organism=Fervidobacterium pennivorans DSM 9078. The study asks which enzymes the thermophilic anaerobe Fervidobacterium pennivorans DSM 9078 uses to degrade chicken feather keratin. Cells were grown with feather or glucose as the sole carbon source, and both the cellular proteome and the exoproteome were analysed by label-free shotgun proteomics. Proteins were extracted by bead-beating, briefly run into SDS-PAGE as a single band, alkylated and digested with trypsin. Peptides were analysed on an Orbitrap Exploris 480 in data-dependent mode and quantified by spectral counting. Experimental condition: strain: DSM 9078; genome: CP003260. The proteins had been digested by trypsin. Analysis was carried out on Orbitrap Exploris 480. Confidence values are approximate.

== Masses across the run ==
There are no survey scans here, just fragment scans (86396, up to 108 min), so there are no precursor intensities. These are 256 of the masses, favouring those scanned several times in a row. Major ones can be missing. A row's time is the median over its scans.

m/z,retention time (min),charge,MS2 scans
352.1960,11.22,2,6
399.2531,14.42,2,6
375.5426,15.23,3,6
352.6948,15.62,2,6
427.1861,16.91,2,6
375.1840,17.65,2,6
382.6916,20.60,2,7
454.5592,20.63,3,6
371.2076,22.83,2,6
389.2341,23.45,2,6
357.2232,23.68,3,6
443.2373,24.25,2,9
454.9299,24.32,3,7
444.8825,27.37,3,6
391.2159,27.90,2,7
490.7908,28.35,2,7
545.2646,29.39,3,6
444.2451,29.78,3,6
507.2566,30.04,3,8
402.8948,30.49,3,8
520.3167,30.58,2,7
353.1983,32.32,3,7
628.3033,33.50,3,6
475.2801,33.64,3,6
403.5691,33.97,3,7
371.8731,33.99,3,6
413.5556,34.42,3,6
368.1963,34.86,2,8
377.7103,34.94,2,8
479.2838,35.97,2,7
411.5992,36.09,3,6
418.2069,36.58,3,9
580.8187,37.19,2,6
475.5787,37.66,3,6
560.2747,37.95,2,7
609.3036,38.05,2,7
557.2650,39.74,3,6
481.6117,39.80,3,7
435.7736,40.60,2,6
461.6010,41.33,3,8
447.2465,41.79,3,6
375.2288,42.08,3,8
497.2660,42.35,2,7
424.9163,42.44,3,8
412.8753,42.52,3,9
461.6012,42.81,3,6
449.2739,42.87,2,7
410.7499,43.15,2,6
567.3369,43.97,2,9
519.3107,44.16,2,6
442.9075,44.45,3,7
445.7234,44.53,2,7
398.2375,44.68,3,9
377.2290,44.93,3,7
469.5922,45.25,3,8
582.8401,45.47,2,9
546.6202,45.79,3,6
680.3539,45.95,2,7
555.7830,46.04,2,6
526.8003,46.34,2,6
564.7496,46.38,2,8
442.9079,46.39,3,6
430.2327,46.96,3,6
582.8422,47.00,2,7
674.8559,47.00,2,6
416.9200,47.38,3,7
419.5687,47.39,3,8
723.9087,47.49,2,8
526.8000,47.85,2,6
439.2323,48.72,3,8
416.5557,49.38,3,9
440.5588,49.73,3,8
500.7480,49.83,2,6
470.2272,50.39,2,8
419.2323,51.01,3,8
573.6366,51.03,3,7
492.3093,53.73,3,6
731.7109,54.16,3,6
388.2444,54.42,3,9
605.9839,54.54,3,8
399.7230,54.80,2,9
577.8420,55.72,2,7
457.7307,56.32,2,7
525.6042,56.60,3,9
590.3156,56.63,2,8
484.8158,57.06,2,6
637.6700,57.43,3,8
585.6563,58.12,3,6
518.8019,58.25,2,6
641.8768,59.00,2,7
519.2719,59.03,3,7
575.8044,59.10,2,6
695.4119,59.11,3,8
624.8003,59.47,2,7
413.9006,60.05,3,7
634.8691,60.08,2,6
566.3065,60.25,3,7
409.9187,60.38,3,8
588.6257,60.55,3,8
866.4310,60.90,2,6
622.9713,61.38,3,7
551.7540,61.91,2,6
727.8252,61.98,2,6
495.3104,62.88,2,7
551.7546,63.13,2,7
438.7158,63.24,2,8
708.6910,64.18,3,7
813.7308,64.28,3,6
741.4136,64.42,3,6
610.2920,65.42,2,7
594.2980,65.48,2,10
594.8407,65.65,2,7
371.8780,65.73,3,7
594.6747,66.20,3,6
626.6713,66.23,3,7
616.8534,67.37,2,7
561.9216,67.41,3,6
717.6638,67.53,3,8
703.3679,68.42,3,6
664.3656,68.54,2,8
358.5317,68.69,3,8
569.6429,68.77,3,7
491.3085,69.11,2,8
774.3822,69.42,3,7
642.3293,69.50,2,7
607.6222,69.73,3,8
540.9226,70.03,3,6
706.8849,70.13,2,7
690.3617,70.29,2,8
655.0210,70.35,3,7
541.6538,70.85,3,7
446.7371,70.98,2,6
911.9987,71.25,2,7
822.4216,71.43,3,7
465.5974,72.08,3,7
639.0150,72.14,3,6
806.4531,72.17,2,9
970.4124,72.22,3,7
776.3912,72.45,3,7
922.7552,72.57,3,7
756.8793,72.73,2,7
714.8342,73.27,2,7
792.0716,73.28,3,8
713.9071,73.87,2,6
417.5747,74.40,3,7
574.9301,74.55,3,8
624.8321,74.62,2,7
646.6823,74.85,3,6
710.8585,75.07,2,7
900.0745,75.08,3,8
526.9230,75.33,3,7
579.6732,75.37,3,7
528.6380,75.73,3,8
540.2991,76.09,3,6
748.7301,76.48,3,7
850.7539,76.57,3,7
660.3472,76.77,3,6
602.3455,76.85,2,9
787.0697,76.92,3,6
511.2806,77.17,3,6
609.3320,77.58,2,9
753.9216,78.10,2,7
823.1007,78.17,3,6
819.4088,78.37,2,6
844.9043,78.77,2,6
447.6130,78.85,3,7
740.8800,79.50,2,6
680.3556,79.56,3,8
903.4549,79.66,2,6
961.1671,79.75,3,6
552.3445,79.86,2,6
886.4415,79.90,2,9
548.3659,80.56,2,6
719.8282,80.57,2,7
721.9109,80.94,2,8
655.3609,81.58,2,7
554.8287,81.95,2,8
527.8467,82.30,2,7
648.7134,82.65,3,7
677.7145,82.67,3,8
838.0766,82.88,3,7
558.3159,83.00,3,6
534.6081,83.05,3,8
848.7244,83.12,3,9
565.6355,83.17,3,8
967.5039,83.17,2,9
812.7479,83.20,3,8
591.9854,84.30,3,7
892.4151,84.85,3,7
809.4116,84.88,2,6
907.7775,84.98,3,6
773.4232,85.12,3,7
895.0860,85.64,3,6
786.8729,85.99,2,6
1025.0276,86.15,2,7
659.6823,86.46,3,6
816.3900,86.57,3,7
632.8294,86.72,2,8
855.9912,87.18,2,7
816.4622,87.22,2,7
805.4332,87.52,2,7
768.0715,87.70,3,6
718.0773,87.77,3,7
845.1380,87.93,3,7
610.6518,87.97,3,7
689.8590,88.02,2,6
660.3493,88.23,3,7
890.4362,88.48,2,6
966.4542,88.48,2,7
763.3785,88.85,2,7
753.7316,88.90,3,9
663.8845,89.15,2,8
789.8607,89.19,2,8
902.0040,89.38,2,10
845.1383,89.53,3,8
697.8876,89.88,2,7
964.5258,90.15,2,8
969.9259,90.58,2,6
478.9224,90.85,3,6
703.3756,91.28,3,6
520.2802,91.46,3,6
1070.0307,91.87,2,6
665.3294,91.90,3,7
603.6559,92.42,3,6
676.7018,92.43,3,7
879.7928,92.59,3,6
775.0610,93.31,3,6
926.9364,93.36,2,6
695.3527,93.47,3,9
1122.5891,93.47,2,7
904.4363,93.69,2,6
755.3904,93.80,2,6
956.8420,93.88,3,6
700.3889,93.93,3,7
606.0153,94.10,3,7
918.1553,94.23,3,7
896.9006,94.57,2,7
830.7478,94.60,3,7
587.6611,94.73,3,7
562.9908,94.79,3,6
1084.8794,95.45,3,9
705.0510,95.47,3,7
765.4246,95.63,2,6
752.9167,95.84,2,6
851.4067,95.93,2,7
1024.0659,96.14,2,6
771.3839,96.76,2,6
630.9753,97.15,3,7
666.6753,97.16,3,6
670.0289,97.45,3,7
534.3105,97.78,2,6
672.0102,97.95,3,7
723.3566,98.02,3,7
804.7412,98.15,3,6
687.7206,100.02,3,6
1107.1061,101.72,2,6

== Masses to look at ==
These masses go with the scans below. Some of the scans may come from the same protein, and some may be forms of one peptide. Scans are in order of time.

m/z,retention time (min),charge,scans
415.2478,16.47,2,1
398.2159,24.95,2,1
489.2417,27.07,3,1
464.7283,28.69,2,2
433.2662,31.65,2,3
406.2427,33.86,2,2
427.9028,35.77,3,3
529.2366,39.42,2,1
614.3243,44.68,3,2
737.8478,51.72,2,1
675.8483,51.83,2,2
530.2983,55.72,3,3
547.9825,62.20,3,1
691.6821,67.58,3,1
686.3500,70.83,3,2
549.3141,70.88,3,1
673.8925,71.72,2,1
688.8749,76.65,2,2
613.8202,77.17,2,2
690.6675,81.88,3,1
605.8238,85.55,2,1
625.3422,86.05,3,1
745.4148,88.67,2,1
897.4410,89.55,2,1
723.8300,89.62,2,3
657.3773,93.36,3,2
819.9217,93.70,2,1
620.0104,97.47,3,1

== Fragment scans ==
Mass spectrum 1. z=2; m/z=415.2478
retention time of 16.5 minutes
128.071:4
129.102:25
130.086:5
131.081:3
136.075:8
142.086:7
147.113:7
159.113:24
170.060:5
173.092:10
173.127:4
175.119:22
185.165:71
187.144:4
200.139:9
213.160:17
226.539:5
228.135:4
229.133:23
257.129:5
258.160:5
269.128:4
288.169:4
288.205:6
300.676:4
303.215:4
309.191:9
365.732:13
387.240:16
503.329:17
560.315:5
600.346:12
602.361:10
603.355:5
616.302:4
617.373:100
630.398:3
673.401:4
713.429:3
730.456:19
Best candidate: none found

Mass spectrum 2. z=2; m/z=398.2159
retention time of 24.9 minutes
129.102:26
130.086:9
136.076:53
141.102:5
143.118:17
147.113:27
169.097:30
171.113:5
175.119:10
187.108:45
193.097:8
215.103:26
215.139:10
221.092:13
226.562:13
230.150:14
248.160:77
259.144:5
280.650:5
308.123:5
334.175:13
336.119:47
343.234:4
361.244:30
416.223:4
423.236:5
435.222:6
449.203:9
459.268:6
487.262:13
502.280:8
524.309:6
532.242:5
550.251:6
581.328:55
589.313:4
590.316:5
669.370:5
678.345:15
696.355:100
Best candidate: VDGYLTK (confidence 0.99)
Explained peaks:
- 696.355: y6
- 248.160: y2
- 581.328: y5
- 136.076: immonium Y
- 336.119: int. DGY
- 187.108: a2
- 361.244: y3
- 147.113: y1
- 129.102: y1-H2O
- 215.103: b2
- 678.345: y6-H2O
- 230.150: y2-H2O
- 334.175: int. GYL
- 221.092: int. GY
- 215.139: int. LT
- 130.086: y1-NH3
- 449.203: int. DGYL
- 193.097: int. GY-CO
- 435.222: int. GYLT
- 524.309: y4
- 343.234: y3-H2O
Probably co-isolated: RASTAISPMVR, charge 3, m/z 396.89; its peaks: y1 175.119, b4 416.223, b5 487.262, y4 502.280, y5 589.313

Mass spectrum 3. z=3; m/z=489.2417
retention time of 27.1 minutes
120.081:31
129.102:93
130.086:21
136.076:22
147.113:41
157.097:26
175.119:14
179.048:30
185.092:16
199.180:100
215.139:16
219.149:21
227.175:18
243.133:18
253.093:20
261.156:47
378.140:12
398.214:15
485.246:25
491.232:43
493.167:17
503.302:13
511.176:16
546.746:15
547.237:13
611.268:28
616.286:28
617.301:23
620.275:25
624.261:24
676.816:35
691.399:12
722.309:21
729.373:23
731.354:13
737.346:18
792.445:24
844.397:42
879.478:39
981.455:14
Best candidate: LLEEHDIMSHNK (confidence 0.99)
Explained peaks:
- 199.180: a2
- 129.102: y1-H2O
- 261.156: y2
- 844.397: y7
- 147.113: y1
- 676.816: y11²⁺
- 616.286: y5
- 611.268: y10-H2O²⁺
- 485.246: y4
- 620.275: y10²⁺
- 729.373: y6
- 130.086: y1-NH3
- 253.093: int. HD
- 227.175: b2
- 737.346: b6
- 243.133: int. LE
- 511.176: int. EEHD
- 215.139: int. LE-CO
- 398.214: y3
- 546.746: y9-H2O²⁺
- 547.237: y9-NH3²⁺

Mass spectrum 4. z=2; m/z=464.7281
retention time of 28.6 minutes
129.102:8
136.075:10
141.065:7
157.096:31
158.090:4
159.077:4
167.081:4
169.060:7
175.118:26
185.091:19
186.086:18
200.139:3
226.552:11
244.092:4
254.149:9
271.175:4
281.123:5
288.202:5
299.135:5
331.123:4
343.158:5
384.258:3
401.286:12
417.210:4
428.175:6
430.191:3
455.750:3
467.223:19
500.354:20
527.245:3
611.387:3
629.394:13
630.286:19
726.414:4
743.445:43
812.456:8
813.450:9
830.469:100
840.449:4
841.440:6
Best candidate: ANLYYER (confidence 0.98)
Explained peaks:
- 175.118: y1
- 467.223: y3
- 630.286: y4
- 186.086: b2
- 136.075: immonium Y
- 169.060: b2-NH3
- 158.090: a2
- 271.175: a3
Probably co-isolated: PSNEVIIR, charge 2, m/z 464.26; its peaks: b2 185.091, y2 288.202, b3 299.135, y3 401.286, b4 428.175, y4 500.354, b5 527.245, y5 629.394, y6 743.445, y7 830.469

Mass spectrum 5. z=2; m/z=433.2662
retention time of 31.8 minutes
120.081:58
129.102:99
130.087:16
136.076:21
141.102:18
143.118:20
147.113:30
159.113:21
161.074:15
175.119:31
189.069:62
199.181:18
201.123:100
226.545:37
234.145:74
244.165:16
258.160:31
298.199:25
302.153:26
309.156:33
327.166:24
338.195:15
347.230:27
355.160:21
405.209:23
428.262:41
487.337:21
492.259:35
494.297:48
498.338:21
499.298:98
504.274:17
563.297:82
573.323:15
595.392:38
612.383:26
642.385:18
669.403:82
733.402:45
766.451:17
Best candidate: VGNPPIIR (confidence 0.75); else another sequence or form (confidence 0.25)
Explained peaks:
- 129.102: a2
- 595.392: y5
- 175.119: y1
- 298.199: y5²⁺
- 498.338: y4
- 766.451: y7

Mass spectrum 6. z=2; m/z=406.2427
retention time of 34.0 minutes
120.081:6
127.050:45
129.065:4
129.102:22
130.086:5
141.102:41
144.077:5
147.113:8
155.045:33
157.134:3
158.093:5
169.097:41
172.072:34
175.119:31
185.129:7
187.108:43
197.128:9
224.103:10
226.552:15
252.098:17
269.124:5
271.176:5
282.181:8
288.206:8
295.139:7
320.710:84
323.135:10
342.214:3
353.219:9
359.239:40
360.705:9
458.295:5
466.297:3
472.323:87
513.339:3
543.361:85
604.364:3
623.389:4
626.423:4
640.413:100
Best candidate: GNPALALR (confidence 0.99)
Explained peaks:
- 640.413: y6
- 472.323: y4
- 543.361: y5
- 320.710: y6²⁺
- 141.102: int. PA-CO
- 169.097: int. PA
- 359.239: y3
- 172.072: b2
- 155.045: b2-NH3
- 175.119: y1
- 252.098: b3-NH3
- 323.135: b4-NH3
- 353.219: int. PALA
- 288.206: y2
- 282.181: int. PAL
- 185.129: int. AL
- 269.124: b3
- 144.077: a2
- 158.093: y1-NH3
- 271.176: y2-NH3
- 623.389: y6-NH3
- 157.134: int. AL-CO
- 342.214: y3-NH3

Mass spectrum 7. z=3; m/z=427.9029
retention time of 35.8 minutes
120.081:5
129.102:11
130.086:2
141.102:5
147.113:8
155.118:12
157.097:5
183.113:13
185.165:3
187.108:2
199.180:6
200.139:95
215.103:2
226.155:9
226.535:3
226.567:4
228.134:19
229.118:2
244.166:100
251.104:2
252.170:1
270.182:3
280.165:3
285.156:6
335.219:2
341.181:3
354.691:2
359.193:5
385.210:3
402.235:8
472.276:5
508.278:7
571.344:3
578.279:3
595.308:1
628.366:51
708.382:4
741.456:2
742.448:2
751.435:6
Best candidate: IVDVFPAHQQK (confidence 0.60); else another sequence or form (confidence 0.40)
Explained peaks:
- 129.102: y1-H2O
- 147.113: y1
- 120.081: immonium F
- 708.382: y6
- 185.165: a2
- 130.086: y1-NH3
- 354.691: y6²⁺
Probably co-isolated: NIGVIDPK, charge 2, m/z 428.25; its peaks: b2 228.134, y2 244.166, b3 285.156, y3 359.193, y4 472.276, y5 571.344, y6 628.366, y7 741.456

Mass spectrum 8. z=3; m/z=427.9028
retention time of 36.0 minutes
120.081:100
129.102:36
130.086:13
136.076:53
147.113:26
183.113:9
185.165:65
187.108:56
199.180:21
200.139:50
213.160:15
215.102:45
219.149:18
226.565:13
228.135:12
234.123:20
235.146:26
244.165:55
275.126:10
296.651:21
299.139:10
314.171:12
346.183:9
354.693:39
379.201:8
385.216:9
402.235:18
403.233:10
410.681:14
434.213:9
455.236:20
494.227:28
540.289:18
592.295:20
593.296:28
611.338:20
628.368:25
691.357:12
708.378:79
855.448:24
Best candidate: IVDVFPAHQQK (confidence 0.99)
Explained peaks:
- 120.081: immonium F
- 708.378: y6
- 185.165: a2
- 354.693: y6²⁺
- 129.102: y1-H2O
- 147.113: y1
- 855.448: y7
- 540.289: y4
- 213.160: b2
- 130.086: y1-NH3
- 314.171: int. VDV
- 691.357: y6-NH3
- 403.233: y3
- 434.213: int. PAHQ
- 346.183: y6-NH3²⁺

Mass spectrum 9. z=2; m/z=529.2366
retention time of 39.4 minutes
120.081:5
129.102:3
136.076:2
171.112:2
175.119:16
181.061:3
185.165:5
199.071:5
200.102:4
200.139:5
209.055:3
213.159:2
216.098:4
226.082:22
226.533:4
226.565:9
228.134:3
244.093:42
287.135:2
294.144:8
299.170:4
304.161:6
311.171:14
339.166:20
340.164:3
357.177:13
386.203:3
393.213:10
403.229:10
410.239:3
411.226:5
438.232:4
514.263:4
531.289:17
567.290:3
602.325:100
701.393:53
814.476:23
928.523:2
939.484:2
Best candidate: unassigned
Seems to contain ions of: ENLVAQVER, charge 2, m/z 529.29; its peaks: y1 175.119, b2 244.093, y2 304.161, b3 357.177, y3 403.229, y4 531.289, y5 602.325, y6 701.393, y7 814.476, y8 928.523

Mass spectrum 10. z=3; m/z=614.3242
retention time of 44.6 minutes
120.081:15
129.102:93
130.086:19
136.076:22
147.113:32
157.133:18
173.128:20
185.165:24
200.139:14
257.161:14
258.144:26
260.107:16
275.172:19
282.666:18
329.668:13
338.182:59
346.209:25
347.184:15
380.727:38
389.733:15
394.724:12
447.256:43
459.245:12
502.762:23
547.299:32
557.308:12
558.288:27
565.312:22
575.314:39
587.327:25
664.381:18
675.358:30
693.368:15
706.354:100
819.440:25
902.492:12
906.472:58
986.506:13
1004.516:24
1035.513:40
Best candidate: EGKIHQIESIMQTAQK (confidence 0.99)
Explained peaks:
- 706.354: y6
- 129.102: y1-H2O
- 338.182: b6-H2O²⁺
- 906.472: y8
- 447.256: y4
- 1035.513: y9
- 575.314: y5
- 547.299: b5-H2O
- 147.113: y1
- 675.358: b6-H2O
- 558.288: y5-NH3
- 258.144: y2-NH3
- 346.209: y3
- 819.440: y7
- 1004.516: b9-H2O
- 502.762: b9-H2O²⁺
- 565.312: b5
- 130.086: y1-NH3
- 275.172: y2
- 260.107: int. MQ
- 347.184: b6²⁺
- 693.368: b6
- 257.161: y2-H2O
- 459.245: b8-H2O²⁺
- 557.308: y5-H2O
- 394.724: b7-H2O²⁺

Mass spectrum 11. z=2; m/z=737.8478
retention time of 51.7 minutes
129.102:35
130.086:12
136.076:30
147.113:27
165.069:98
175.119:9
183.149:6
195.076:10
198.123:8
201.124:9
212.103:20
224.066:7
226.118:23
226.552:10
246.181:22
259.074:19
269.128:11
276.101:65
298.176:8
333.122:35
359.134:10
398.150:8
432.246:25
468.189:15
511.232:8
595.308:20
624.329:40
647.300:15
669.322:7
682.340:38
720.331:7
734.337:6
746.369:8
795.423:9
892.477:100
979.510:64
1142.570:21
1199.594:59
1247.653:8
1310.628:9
Best candidate: M(ox)QGYSPLSYGEVK (confidence 0.99)
Explained peaks:
- 892.477: y8
- 276.101: b2
- 979.510: y9
- 1199.594: y11
- 682.340: y6
- 333.122: b3
- 129.102: y1-H2O
- 136.076: immonium Y
- 147.113: y1
- 432.246: y4
- 246.181: y2
- 1142.570: y10
- 595.308: y5
- 212.103: b2-CH4SO
- 259.074: b2-NH3
- 647.300: int. PLSYGE
- 130.086: y1-NH3
- 1310.628: y12-NH3
- 201.124: int. LS
- 795.423: y7
- 298.176: int. SPL

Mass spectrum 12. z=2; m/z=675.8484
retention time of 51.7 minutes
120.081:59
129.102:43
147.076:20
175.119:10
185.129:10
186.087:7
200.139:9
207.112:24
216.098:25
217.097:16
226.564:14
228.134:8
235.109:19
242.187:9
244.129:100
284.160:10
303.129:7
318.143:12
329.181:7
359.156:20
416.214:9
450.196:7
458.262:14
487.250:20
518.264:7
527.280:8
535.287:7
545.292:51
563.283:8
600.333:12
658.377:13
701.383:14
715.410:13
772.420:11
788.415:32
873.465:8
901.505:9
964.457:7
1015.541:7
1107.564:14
Best candidate: unknown

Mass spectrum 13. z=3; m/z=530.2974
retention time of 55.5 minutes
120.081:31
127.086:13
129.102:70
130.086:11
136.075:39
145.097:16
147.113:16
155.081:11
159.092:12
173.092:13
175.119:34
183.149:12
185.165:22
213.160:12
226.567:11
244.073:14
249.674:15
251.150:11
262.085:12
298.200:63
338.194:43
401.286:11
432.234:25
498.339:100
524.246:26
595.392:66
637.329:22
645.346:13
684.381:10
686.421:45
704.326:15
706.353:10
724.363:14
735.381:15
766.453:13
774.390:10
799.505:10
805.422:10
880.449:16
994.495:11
Best candidate: ATDVHISVGNPPIIR (confidence 0.99)
Explained peaks:
- 498.339: y4
- 595.392: y5
- 298.200: y5²⁺
- 175.119: y1
- 524.246: b5
- 637.329: b6
- 880.449: b9
- 145.097: a2
- 249.674: y4²⁺
- 724.363: b7
- 766.453: y7
- 173.092: b2
- 994.495: b10
- 251.150: int. HI
- 401.286: y3
- 155.081: b2-H2O
- 805.422: b8-H2O
- 706.353: b7-H2O

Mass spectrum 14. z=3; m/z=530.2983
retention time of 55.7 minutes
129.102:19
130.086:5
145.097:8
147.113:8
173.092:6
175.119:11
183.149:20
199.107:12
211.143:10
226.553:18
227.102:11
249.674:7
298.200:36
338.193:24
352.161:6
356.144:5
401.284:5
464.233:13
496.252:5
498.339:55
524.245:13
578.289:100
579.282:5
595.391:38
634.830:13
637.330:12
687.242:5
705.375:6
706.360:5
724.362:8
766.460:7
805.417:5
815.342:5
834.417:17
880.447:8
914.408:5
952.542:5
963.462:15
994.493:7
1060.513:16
Same precursor as scan 13 and at about the same time. Recurring here: scan 13's b10, y1, y3, y4, y4²⁺, y5, y5²⁺ and y7.
Best candidate: ATDVHISVGNPPIIR (confidence 0.99)
Explained peaks:
- 498.339: y4
- 595.391: y5
- 298.200: y5²⁺
- 183.149: int. PI-CO
- 524.245: b5
- 637.330: b6
- 175.119: y1
- 211.143: int. PI
- 145.097: a2
- 880.447: b9
- 724.362: b7
- 249.674: y4²⁺
- 994.493: b10
- 766.460: y7
- 173.092: b2
- 352.161: int. DVH
- 401.284: y3
- 805.417: b8-H2O
- 496.252: a5

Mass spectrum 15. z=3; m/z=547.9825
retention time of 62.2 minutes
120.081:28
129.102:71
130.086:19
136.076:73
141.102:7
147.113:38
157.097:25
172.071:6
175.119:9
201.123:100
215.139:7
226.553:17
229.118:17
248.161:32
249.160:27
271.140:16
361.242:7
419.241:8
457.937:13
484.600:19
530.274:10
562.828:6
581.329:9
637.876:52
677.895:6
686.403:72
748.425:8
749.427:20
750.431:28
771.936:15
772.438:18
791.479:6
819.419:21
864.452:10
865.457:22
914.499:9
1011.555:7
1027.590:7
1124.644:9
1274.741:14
Compared with scan 2, the neutral mass is about 846.51 Da heavier. The peaks in common include scan 2's y1, y2, y3 and y5.
Best candidate: VGNPPIIRVDGYLTK (confidence 0.99)
Explained peaks:
- 136.076: immonium Y
- 686.403: y12²⁺
- 129.102: a2
- 637.876: y11²⁺
- 147.113: y1
- 248.161: y2
- 157.097: b2
- 130.086: y1-NH3
- 772.438: y14²⁺ iso1
- 271.140: b3
- 771.936: y14²⁺
- 1274.741: y11
- 457.937: y12³⁺
- 581.329: y5
- 215.139: int. LT
- 361.242: y3
- 172.071: int. GN
- 677.895: y12-NH3²⁺

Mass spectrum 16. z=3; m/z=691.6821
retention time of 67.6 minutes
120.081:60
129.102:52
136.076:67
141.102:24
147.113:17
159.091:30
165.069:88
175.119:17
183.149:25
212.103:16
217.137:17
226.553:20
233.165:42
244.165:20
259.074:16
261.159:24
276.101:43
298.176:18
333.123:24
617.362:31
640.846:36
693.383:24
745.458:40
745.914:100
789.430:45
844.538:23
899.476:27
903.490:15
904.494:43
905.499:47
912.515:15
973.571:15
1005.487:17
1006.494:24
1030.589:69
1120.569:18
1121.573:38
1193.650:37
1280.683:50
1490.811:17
Compared with scan 11, the neutral mass is about 598.34 Da heavier. The peaks in common include scan 11's b2 and b3. Moved by the same mass: scan 11's y1 to 745.458 (y6 here), y4 to 1030.589 (y9 here), y5 to 1193.650 (y10 here), y6 to 1280.683 (y11 here), y8 to 1490.811 (y13 here).
Best candidate: M(ox)QGYSPLSYGEVKEIVTR (confidence 0.99)
Explained peaks:
- 745.914: y13²⁺
- 1030.589: y9
- 136.076: immonium Y
- 1280.683: y11
- 789.430: y14²⁺
- 276.101: b2
- 745.458: y6
- 1193.650: y10
- 640.846: y11²⁺
- 617.362: y5
- 899.476: y16²⁺
- 333.123: b3
- 298.176: int. SPL
- 175.119: y1
- 1490.811: y13
- 259.074: b2-NH3
- 212.103: b2-CH4SO
- 973.571: y8

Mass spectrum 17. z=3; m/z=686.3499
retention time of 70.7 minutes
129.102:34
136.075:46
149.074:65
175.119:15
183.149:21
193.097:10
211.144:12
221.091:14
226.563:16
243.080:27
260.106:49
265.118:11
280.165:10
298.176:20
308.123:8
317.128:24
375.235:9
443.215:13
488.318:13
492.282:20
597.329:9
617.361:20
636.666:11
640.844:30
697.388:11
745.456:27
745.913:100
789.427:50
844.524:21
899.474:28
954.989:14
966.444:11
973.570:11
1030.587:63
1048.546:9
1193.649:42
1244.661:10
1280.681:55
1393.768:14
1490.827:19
Against scan 16, this peptide measures about 16.00 Da lighter. Recurring here: that scan's y9, y10, y11, y11²⁺, y13, y13²⁺, y14²⁺ and y16²⁺. Shifted by that mass: that scan's b2 to 260.106, b3 to 317.128.
Best candidate: MQGYSPLSYGEVKEIVTR (confidence 0.99)
Explained peaks:
- 745.913: y13²⁺
- 1030.587: y9
- 1280.681: y11
- 789.427: y14²⁺
- 260.106: b2
- 136.075: immonium Y
- 1193.649: y10
- 640.844: y11²⁺
- 899.474: y16²⁺
- 243.080: b2-NH3
- 745.456: y6
- 317.128: b3
- 844.524: y7
- 183.149: int. PL-CO
- 617.361: y5
- 298.176: int. SPL
- 1490.827: y13
- 175.119: y1
- 1393.768: y12
- 221.091: int. GY
- 954.989: y17-NH3²⁺
- 488.318: y4
- 211.144: int. PL
- 973.570: y8
- 697.388: y12²⁺
- 193.097: int. GY-CO
- 280.165: int. SPL-H2O
- 375.235: y3
- 597.329: y10²⁺
- 308.123: int. GYS

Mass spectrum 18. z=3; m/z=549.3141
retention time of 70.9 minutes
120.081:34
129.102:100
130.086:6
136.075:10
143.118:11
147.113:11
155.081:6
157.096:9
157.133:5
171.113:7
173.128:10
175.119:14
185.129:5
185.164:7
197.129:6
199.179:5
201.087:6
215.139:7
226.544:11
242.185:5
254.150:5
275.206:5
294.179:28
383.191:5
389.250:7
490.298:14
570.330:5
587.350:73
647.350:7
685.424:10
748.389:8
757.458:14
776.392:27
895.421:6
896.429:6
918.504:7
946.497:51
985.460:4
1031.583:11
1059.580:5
Best candidate: IRTFEELGLPTTIR (confidence 0.99)
Explained peaks:
- 587.350: y5
- 946.497: b8
- 120.081: immonium F
- 294.179: y5²⁺
- 776.392: b6
- 175.119: y1
- 490.298: y4
- 757.458: y7
- 1031.583: a9
- 143.118: int. LG-CO
- 171.113: int. LG
- 918.504: a8
- 647.350: b5
- 389.250: y3
- 215.139: int. TI
- 197.129: int. TI-H2O
- 1059.580: b9

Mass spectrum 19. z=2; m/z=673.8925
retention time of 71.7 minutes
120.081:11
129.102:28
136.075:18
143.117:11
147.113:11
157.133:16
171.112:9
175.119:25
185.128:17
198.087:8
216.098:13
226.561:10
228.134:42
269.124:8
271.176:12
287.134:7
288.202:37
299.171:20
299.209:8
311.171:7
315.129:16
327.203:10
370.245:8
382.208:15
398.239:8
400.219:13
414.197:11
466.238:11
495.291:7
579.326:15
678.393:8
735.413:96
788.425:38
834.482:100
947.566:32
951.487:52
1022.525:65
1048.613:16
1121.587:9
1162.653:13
Best candidate: LANTLVGVIYQR (confidence 0.99)
Explained peaks:
- 834.482: y7
- 735.413: y6
- 947.566: y8
- 175.119: y1
- 299.171: b3
- 136.075: immonium Y
- 185.128: b2
- 157.133: a2
- 1048.613: y9
- 579.326: y4
- 382.208: b4-H2O
- 400.219: b4
- 216.098: int. NT
- 1162.653: y10
- 271.176: a3
- 466.238: y3
- 198.087: int. NT-H2O
- 678.393: y5
- 269.124: int. ANT-H2O
- 287.134: int. ANT
- 495.291: b5-H2O

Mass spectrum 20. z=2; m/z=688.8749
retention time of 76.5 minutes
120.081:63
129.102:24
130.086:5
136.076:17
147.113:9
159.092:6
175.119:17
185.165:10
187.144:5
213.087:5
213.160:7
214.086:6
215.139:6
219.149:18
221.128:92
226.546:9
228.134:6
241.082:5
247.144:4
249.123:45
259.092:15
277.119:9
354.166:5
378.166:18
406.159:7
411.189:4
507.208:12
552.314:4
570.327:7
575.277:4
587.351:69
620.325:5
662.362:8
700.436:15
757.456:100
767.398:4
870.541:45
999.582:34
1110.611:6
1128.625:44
Compared with scan 18, this peptide measures about 269.19 Da lighter. Shared peaks include scan 18's y1, y5 and y7. Shifted by that mass: scan 18's b5 to 378.166 (b3 here), b6 to 507.208 (b4 here).
Best candidate: TFEELGLPTTIR (confidence 0.99)
Explained peaks:
- 757.456: y7
- 221.128: a2
- 587.351: y5
- 120.081: immonium F
- 870.541: y8
- 249.123: b2
- 1128.625: y10
- 999.582: y9
- 378.166: b3
- 175.119: y1
- 259.092: int. EE
- 700.436: y6
- 507.208: b4
- 277.119: int. FE
- 406.159: int. FEE
- 570.327: y5-NH3
- 215.139: int. TI
- 1110.611: y10-H2O
- 187.144: int. TI-CO
- 241.082: int. EE-H2O

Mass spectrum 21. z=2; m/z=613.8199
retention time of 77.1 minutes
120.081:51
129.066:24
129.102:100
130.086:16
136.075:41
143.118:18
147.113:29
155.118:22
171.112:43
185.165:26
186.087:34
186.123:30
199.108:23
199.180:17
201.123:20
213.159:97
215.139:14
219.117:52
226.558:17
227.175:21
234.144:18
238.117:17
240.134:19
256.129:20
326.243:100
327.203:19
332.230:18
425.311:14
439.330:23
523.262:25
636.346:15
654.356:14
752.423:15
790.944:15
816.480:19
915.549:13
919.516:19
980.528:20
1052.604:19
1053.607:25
Best candidate: M(ox)VDIYEIISK (confidence 0.90)
Explained peaks:
- 129.102: y1-H2O
- 219.117: a2
- 136.075: immonium Y
- 147.113: y1
- 980.528: y8
- 234.144: y2
- 130.086: y1-NH3
- 752.423: y6

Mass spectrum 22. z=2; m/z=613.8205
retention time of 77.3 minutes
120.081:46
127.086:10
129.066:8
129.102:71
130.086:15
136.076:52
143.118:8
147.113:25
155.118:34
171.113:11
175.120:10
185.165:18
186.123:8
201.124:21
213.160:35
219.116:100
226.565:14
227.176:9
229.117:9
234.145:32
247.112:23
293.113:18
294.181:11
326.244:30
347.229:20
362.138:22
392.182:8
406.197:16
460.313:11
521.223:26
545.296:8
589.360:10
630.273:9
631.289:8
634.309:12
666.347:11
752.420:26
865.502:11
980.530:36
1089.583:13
Same precursor as scan 21 and at about the same time. Recurring here: that scan's y1, y2, y6 and y8.
Best candidate: M(ox)VDIYEIISK (confidence 0.99)
Explained peaks:
- 219.116: a2
- 129.102: y1-H2O
- 136.076: immonium Y
- 980.530: y8
- 234.145: y2
- 752.420: y6
- 521.223: int. DIYE
- 147.113: y1
- 247.112: b2
- 362.138: b3
- 201.124: int. IS
- 347.229: y3
- 293.113: int. YE
- 406.197: int. IYE
- 130.086: y1-NH3
- 460.313: y4
- 865.502: y7
- 589.360: y5
- 229.117: int. DI
- 227.176: int. II
- 392.182: int. DIY

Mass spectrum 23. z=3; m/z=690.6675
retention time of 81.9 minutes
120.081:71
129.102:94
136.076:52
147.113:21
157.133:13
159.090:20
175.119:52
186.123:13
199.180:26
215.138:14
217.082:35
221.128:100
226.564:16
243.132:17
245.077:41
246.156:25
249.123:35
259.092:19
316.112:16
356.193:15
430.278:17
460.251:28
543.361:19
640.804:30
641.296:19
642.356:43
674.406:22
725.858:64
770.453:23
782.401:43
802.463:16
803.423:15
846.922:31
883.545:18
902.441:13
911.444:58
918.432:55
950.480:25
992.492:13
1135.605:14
Best candidate: TFEELGLPTTIRDFC(cam)DR (confidence 0.90)
Explained peaks:
- 221.128: a2
- 120.081: immonium F
- 725.858: y12²⁺
- 911.444: y15²⁺
- 175.119: y1
- 782.401: y13²⁺
- 217.082: y3-NH3²⁺
- 249.123: b2
- 846.922: y14²⁺
- 640.804: y10²⁺
- 259.092: int. EE
- 243.132: int. EL
- 215.138: int. TI
- 902.441: y15-H2O²⁺

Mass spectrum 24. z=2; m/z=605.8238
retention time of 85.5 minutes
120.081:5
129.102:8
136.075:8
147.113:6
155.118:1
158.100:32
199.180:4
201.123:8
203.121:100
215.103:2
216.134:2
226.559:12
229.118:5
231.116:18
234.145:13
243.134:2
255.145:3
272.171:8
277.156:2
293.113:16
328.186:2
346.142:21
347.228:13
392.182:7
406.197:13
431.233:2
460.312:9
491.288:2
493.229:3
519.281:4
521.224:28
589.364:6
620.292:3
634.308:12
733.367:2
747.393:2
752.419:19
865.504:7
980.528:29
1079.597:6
Compared with scan 21, this peptide measures about 15.99 Da lighter. The peaks in common include scan 21's y1, y2, y6 and y8.
Best candidate: MVDIYEIISK (confidence 0.99)
Explained peaks:
- 203.121: a2
- 980.528: y8
- 521.224: int. DIYE
- 346.142: b3
- 752.419: y6
- 231.116: b2
- 293.113: int. YE
- 234.145: y2
- 406.197: int. IYE
- 347.228: y3
- 460.312: y4
- 201.123: int. IS
- 129.102: y1-H2O
- 136.075: immonium Y
- 392.182: int. DIY
- 865.504: y7
- 1079.597: y9
- 147.113: y1
- 229.118: int. DI
- 519.281: int. IYEI
- 216.134: y2-H2O
- 277.156: int. IY
- 215.103: int. VD
- 328.186: int. VDI
- 243.134: int. EI

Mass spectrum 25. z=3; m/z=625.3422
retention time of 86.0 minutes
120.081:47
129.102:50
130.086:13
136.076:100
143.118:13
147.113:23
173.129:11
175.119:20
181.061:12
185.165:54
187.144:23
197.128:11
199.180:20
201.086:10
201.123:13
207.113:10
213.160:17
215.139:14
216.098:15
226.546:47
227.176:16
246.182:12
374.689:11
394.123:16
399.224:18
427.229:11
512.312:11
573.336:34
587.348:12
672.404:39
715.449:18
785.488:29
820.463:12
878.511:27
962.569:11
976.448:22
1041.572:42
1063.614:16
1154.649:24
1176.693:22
Best candidate: TIGM(ox)M(ox)PIAEILVANAAVK (confidence 0.90)
Explained peaks:
- 129.102: y1-H2O
- 672.404: y7
- 573.336: y6
- 785.488: y8
- 147.113: y1
- 187.144: a2
- 976.448: b9
- 215.139: b2
- 130.086: y1-NH3
- 246.182: y2
- 197.128: b2-H2O

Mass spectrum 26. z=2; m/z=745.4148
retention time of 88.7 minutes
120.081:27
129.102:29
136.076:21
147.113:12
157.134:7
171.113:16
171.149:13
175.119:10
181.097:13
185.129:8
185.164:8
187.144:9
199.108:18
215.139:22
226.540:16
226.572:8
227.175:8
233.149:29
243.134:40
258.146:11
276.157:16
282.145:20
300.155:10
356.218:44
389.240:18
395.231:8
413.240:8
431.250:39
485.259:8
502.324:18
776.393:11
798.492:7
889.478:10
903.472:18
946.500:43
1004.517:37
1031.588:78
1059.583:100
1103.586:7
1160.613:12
Compared with scan 18, the neutral mass is about 156.11 Da lighter. Shared peaks include that scan's b6, b8 and b9. Moved by the same mass: scan 18's y3 to 233.149 (y2 here), y5 to 431.250 (y4 here).
Best candidate: IRTFEELGLPTTI (confidence 0.90)
Explained peaks:
- 1059.583: b9
- 1031.588: a9
- 946.500: b8
- 431.250: y4
- 233.149: y2
- 120.081: immonium F
- 215.139: y2-H2O
- 282.145: int. ELG-H2O
- 776.393: b6
- 300.155: int. ELG
- 889.478: b7
- 413.240: y4-H2O

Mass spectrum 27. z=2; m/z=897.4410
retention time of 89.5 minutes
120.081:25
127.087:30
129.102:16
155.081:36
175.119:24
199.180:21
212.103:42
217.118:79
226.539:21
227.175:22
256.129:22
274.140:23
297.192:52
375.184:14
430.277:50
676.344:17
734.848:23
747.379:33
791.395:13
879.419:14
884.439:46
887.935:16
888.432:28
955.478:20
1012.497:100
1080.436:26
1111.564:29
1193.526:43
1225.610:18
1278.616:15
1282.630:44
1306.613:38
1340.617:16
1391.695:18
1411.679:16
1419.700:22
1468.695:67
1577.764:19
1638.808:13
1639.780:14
Best candidate: DFC(cam)DRDTGLIIITGPT (confidence 0.90)
Explained peaks:
- 217.118: y2
- 1193.526: b10
- 1306.613: b11
- 888.432: precursor-H2O²⁺
- 1080.436: b9
- 120.081: immonium F
- 274.140: y3
- 1419.700: b12
- 256.129: y3-H2O
- 1577.764: b14
- 1391.695: a12
- 1278.616: a11
- 375.184: y4

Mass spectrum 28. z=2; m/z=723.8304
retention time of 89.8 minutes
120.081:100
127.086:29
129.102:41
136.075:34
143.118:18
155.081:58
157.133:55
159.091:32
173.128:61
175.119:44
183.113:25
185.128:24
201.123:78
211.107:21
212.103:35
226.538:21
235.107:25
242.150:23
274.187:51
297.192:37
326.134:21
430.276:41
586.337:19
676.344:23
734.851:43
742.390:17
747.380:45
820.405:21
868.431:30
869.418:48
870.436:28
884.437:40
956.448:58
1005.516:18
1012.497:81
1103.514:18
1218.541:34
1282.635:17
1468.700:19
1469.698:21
Best candidate: EVDFSFGFEDVR (confidence 0.99)
Explained peaks:
- 120.081: immonium F
- 201.123: a2
- 956.448: y8
- 274.187: y2
- 869.418: y7
- 175.119: y1
- 1218.541: y10
- 326.134: b3-H2O
- 211.107: b2-H2O
- 1103.514: y9

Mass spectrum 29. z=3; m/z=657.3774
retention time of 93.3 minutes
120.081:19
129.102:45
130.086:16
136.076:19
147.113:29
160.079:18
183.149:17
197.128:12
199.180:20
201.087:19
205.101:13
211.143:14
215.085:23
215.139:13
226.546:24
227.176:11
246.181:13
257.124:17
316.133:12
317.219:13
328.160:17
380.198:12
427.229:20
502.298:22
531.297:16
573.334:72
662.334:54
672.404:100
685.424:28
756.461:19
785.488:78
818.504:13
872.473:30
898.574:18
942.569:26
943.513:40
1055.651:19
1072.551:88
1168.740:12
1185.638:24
Relative to scan 25, this peptide measures about 96.11 Da heavier. Shared peaks include that scan's y1, y2, y6, y7 and y8. Moved by the same mass: that scan's b9 to 1072.551 (b10 here).
Best candidate: KTIGMMPIAEILVANAAVK (confidence 0.99)
Explained peaks:
- 672.404: y7
- 1072.551: b10
- 785.488: y8
- 573.334: y6
- 662.334: b6
- 129.102: y1-H2O
- 943.513: b9
- 872.473: b8
- 147.113: y1
- 1185.638: b11
- 502.298: y5
- 199.180: int. IL-CO
- 201.087: int. AE
- 898.574: y9
- 183.149: int. PI-CO
- 328.160: int. ANAA
- 257.124: int. ANA
- 531.297: b5
- 130.086: y1-NH3
- 211.143: int. PI
- 215.139: int. TI
- 246.181: y2
- 317.219: y3
- 197.128: int. TI-H2O
- 380.198: b7²⁺
- 227.176: int. IL

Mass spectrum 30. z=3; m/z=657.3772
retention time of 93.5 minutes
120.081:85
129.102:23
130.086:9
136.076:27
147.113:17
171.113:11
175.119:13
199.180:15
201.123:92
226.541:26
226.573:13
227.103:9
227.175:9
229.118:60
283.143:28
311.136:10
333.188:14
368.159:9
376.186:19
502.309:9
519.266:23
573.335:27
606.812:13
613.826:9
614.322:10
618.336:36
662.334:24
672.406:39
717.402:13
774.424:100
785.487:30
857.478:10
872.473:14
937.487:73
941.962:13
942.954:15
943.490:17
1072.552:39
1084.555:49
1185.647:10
The same precursor as scan 29 and at about the same time. Recurring here: that scan's b6, b8, b10, b11, y1, y6, y7 and y8.
Best candidate: KTIGMMPIAEILVANAAVK (confidence 0.90)
Explained peaks:
- 1072.552: b10
- 672.406: y7
- 785.487: y8
- 573.335: y6
- 662.334: b6
- 129.102: y1-H2O
- 147.113: y1
- 872.473: b8
- 1185.647: b11
- 130.086: y1-NH3
Probably co-isolated: DIFYGVVWGTR, charge 2, m/z 656.84; its peaks: y1 175.119, b2 229.118, y3 333.188, b3 376.186, y4 519.266, y5 618.336, y6 717.402, y7 774.424, y8 937.487, y9 1084.555

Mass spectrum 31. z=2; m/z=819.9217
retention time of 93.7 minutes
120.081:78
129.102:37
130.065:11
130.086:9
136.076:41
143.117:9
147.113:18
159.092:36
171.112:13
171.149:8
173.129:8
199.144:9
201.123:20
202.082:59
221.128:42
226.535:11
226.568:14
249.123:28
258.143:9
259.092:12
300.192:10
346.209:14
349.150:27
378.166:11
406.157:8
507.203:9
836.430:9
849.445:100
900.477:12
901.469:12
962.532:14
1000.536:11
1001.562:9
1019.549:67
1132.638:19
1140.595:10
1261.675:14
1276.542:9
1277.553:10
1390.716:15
Compared with scan 20, this peptide measures about 262.09 Da heavier. Recurring here: that scan's b2, b3 and b4. Shifted by that mass: that scan's y5 to 849.445 (y7 here), y6 to 962.532 (y8 here), y7 to 1019.549 (y9 here), y8 to 1132.638 (y10 here), y9 to 1261.675 (y11 here).
Best candidate: TFEELGLPTTIRDF (confidence 0.90)
Explained peaks:
- 849.445: y7
- 120.081: immonium F
- 1019.549: y9
- 221.128: a2
- 249.123: b2
- 1132.638: y10
- 1390.716: y12
- 962.532: y8
- 1261.675: y11
- 171.112: int. LG
- 259.092: int. EE
- 378.166: b3
- 507.203: b4
- 143.117: int. LG-CO

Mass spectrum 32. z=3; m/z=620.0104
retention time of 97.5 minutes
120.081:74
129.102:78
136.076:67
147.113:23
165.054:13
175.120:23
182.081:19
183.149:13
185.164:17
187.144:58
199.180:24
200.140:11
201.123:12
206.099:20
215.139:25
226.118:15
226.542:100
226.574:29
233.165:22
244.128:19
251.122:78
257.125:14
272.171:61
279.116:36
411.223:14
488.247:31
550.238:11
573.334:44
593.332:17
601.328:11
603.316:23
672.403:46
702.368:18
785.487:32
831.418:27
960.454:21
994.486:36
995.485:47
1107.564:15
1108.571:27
Against scan 25, this peptide measures about 16.00 Da lighter. Shared peaks include scan 25's b2, y1, y6, y7 and y8. Moved by the same mass: scan 25's b9 to 960.454.
Best candidate: TIGMM(ox)PIAEILVANAAVK (confidence 0.55); else TIGM(ox)MPIAEILVANAAVK (confidence 0.35)
Same sequence; the site is what is uncertain.
Explained peaks (first sequence):
- 129.102: y1-H2O
- 187.144: a2
- 672.403: y7
- 573.334: y6
- 785.487: y8
- 215.139: b2
- 147.113: y1
- 960.454: b9
- 257.125: int. ANA
- 411.223: int. PIAE
- 550.238: b5
Probably co-isolated: MFILDKLYETISEPR, charge 3, m/z 618.99; its peaks: y1 175.120, y2 272.171, b2 279.116, y4 488.247, y5 601.328, y7 831.418, y8 994.486, y9 1107.564

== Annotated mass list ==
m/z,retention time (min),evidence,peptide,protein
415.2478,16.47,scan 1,unlabelled,-
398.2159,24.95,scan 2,VDGYLTK,Pilus retraction protein PilT (H9UBJ7)
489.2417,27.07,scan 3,LLEEHDIMSHNK,Pilus retraction protein PilT (H9UBJ7)
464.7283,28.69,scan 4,ANLYYER,Pilus retraction protein PilT (H9UBJ7)
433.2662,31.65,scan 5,VGNPPIIR (uncertain),"Pilus retraction protein PilT (H9UBJ7), if the peptide is right"
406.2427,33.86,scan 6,GNPALALR,Pilus retraction protein PilT (H9UBJ7)
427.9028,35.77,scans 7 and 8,IVDVFPAHQQK,Pilus retraction protein PilT (H9UBJ7)
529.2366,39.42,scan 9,unlabelled,-
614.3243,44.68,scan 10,EGKIHQIESIMQTAQK,Pilus retraction protein PilT (H9UBJ7)
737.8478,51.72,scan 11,M(ox)QGYSPLSYGEVK,Pilus retraction protein PilT (H9UBJ7)
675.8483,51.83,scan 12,unlabelled,-
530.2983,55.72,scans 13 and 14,ATDVHISVGNPPIIR,Pilus retraction protein PilT (H9UBJ7)
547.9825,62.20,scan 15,VGNPPIIRVDGYLTK,Pilus retraction protein PilT (H9UBJ7)
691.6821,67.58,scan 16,M(ox)QGYSPLSYGEVKEIVTR,Pilus retraction protein PilT (H9UBJ7)
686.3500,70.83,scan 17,MQGYSPLSYGEVKEIVTR,Pilus retraction protein PilT (H9UBJ7)
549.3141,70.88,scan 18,IRTFEELGLPTTIR,Pilus retraction protein PilT (H9UBJ7)
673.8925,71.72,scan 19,LANTLVGVIYQR,Pilus retraction protein PilT (H9UBJ7)
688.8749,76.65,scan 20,TFEELGLPTTIR,Pilus retraction protein PilT (H9UBJ7)
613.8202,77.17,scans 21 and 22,M(ox)VDIYEIISK,Pilus retraction protein PilT (H9UBJ7)
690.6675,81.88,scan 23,TFEELGLPTTIRDFC(cam)DR,Pilus retraction protein PilT (H9UBJ7)
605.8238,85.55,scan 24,MVDIYEIISK,Pilus retraction protein PilT (H9UBJ7)
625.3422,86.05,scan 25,TIGM(ox)M(ox)PIAEILVANAAVK,Pilus retraction protein PilT (H9UBJ7)
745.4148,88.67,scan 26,IRTFEELGLPTTI,Pilus retraction protein PilT (H9UBJ7)
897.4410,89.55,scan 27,DFC(cam)DRDTGLIIITGPT,Pilus retraction protein PilT (H9UBJ7)
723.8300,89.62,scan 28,EVDFSFGFEDVR,Pilus retraction protein PilT (H9UBJ7)
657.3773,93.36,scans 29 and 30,KTIGMMPIAEILVANAAVK,Pilus retraction protein PilT (H9UBJ7)
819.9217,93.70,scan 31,TFEELGLPTTIRDF,Pilus retraction protein PilT (H9UBJ7)
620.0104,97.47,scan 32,TIGMM(ox)PIAEILVANAAVK (site uncertain),Pilus retraction protein PilT (H9UBJ7)

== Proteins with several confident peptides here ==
- Scans 2, 3, 4, 6, 8, 10, 11, 13, 14, 15, 16, 17, 18, 19, 20, 21, 22, 23, 24, 25, 26, 27, 28, 29, 30, 31 and 32: 21 peptides of Pilus retraction protein PilT (Ferpe_0773, H9UBJ7). These scans cover residues 1-10, 16-79, 82-96, 102-131, 239-249, 255-266, 271-289 and 294-309 of its 352 residues. Scans 5 and 7 may belong here too.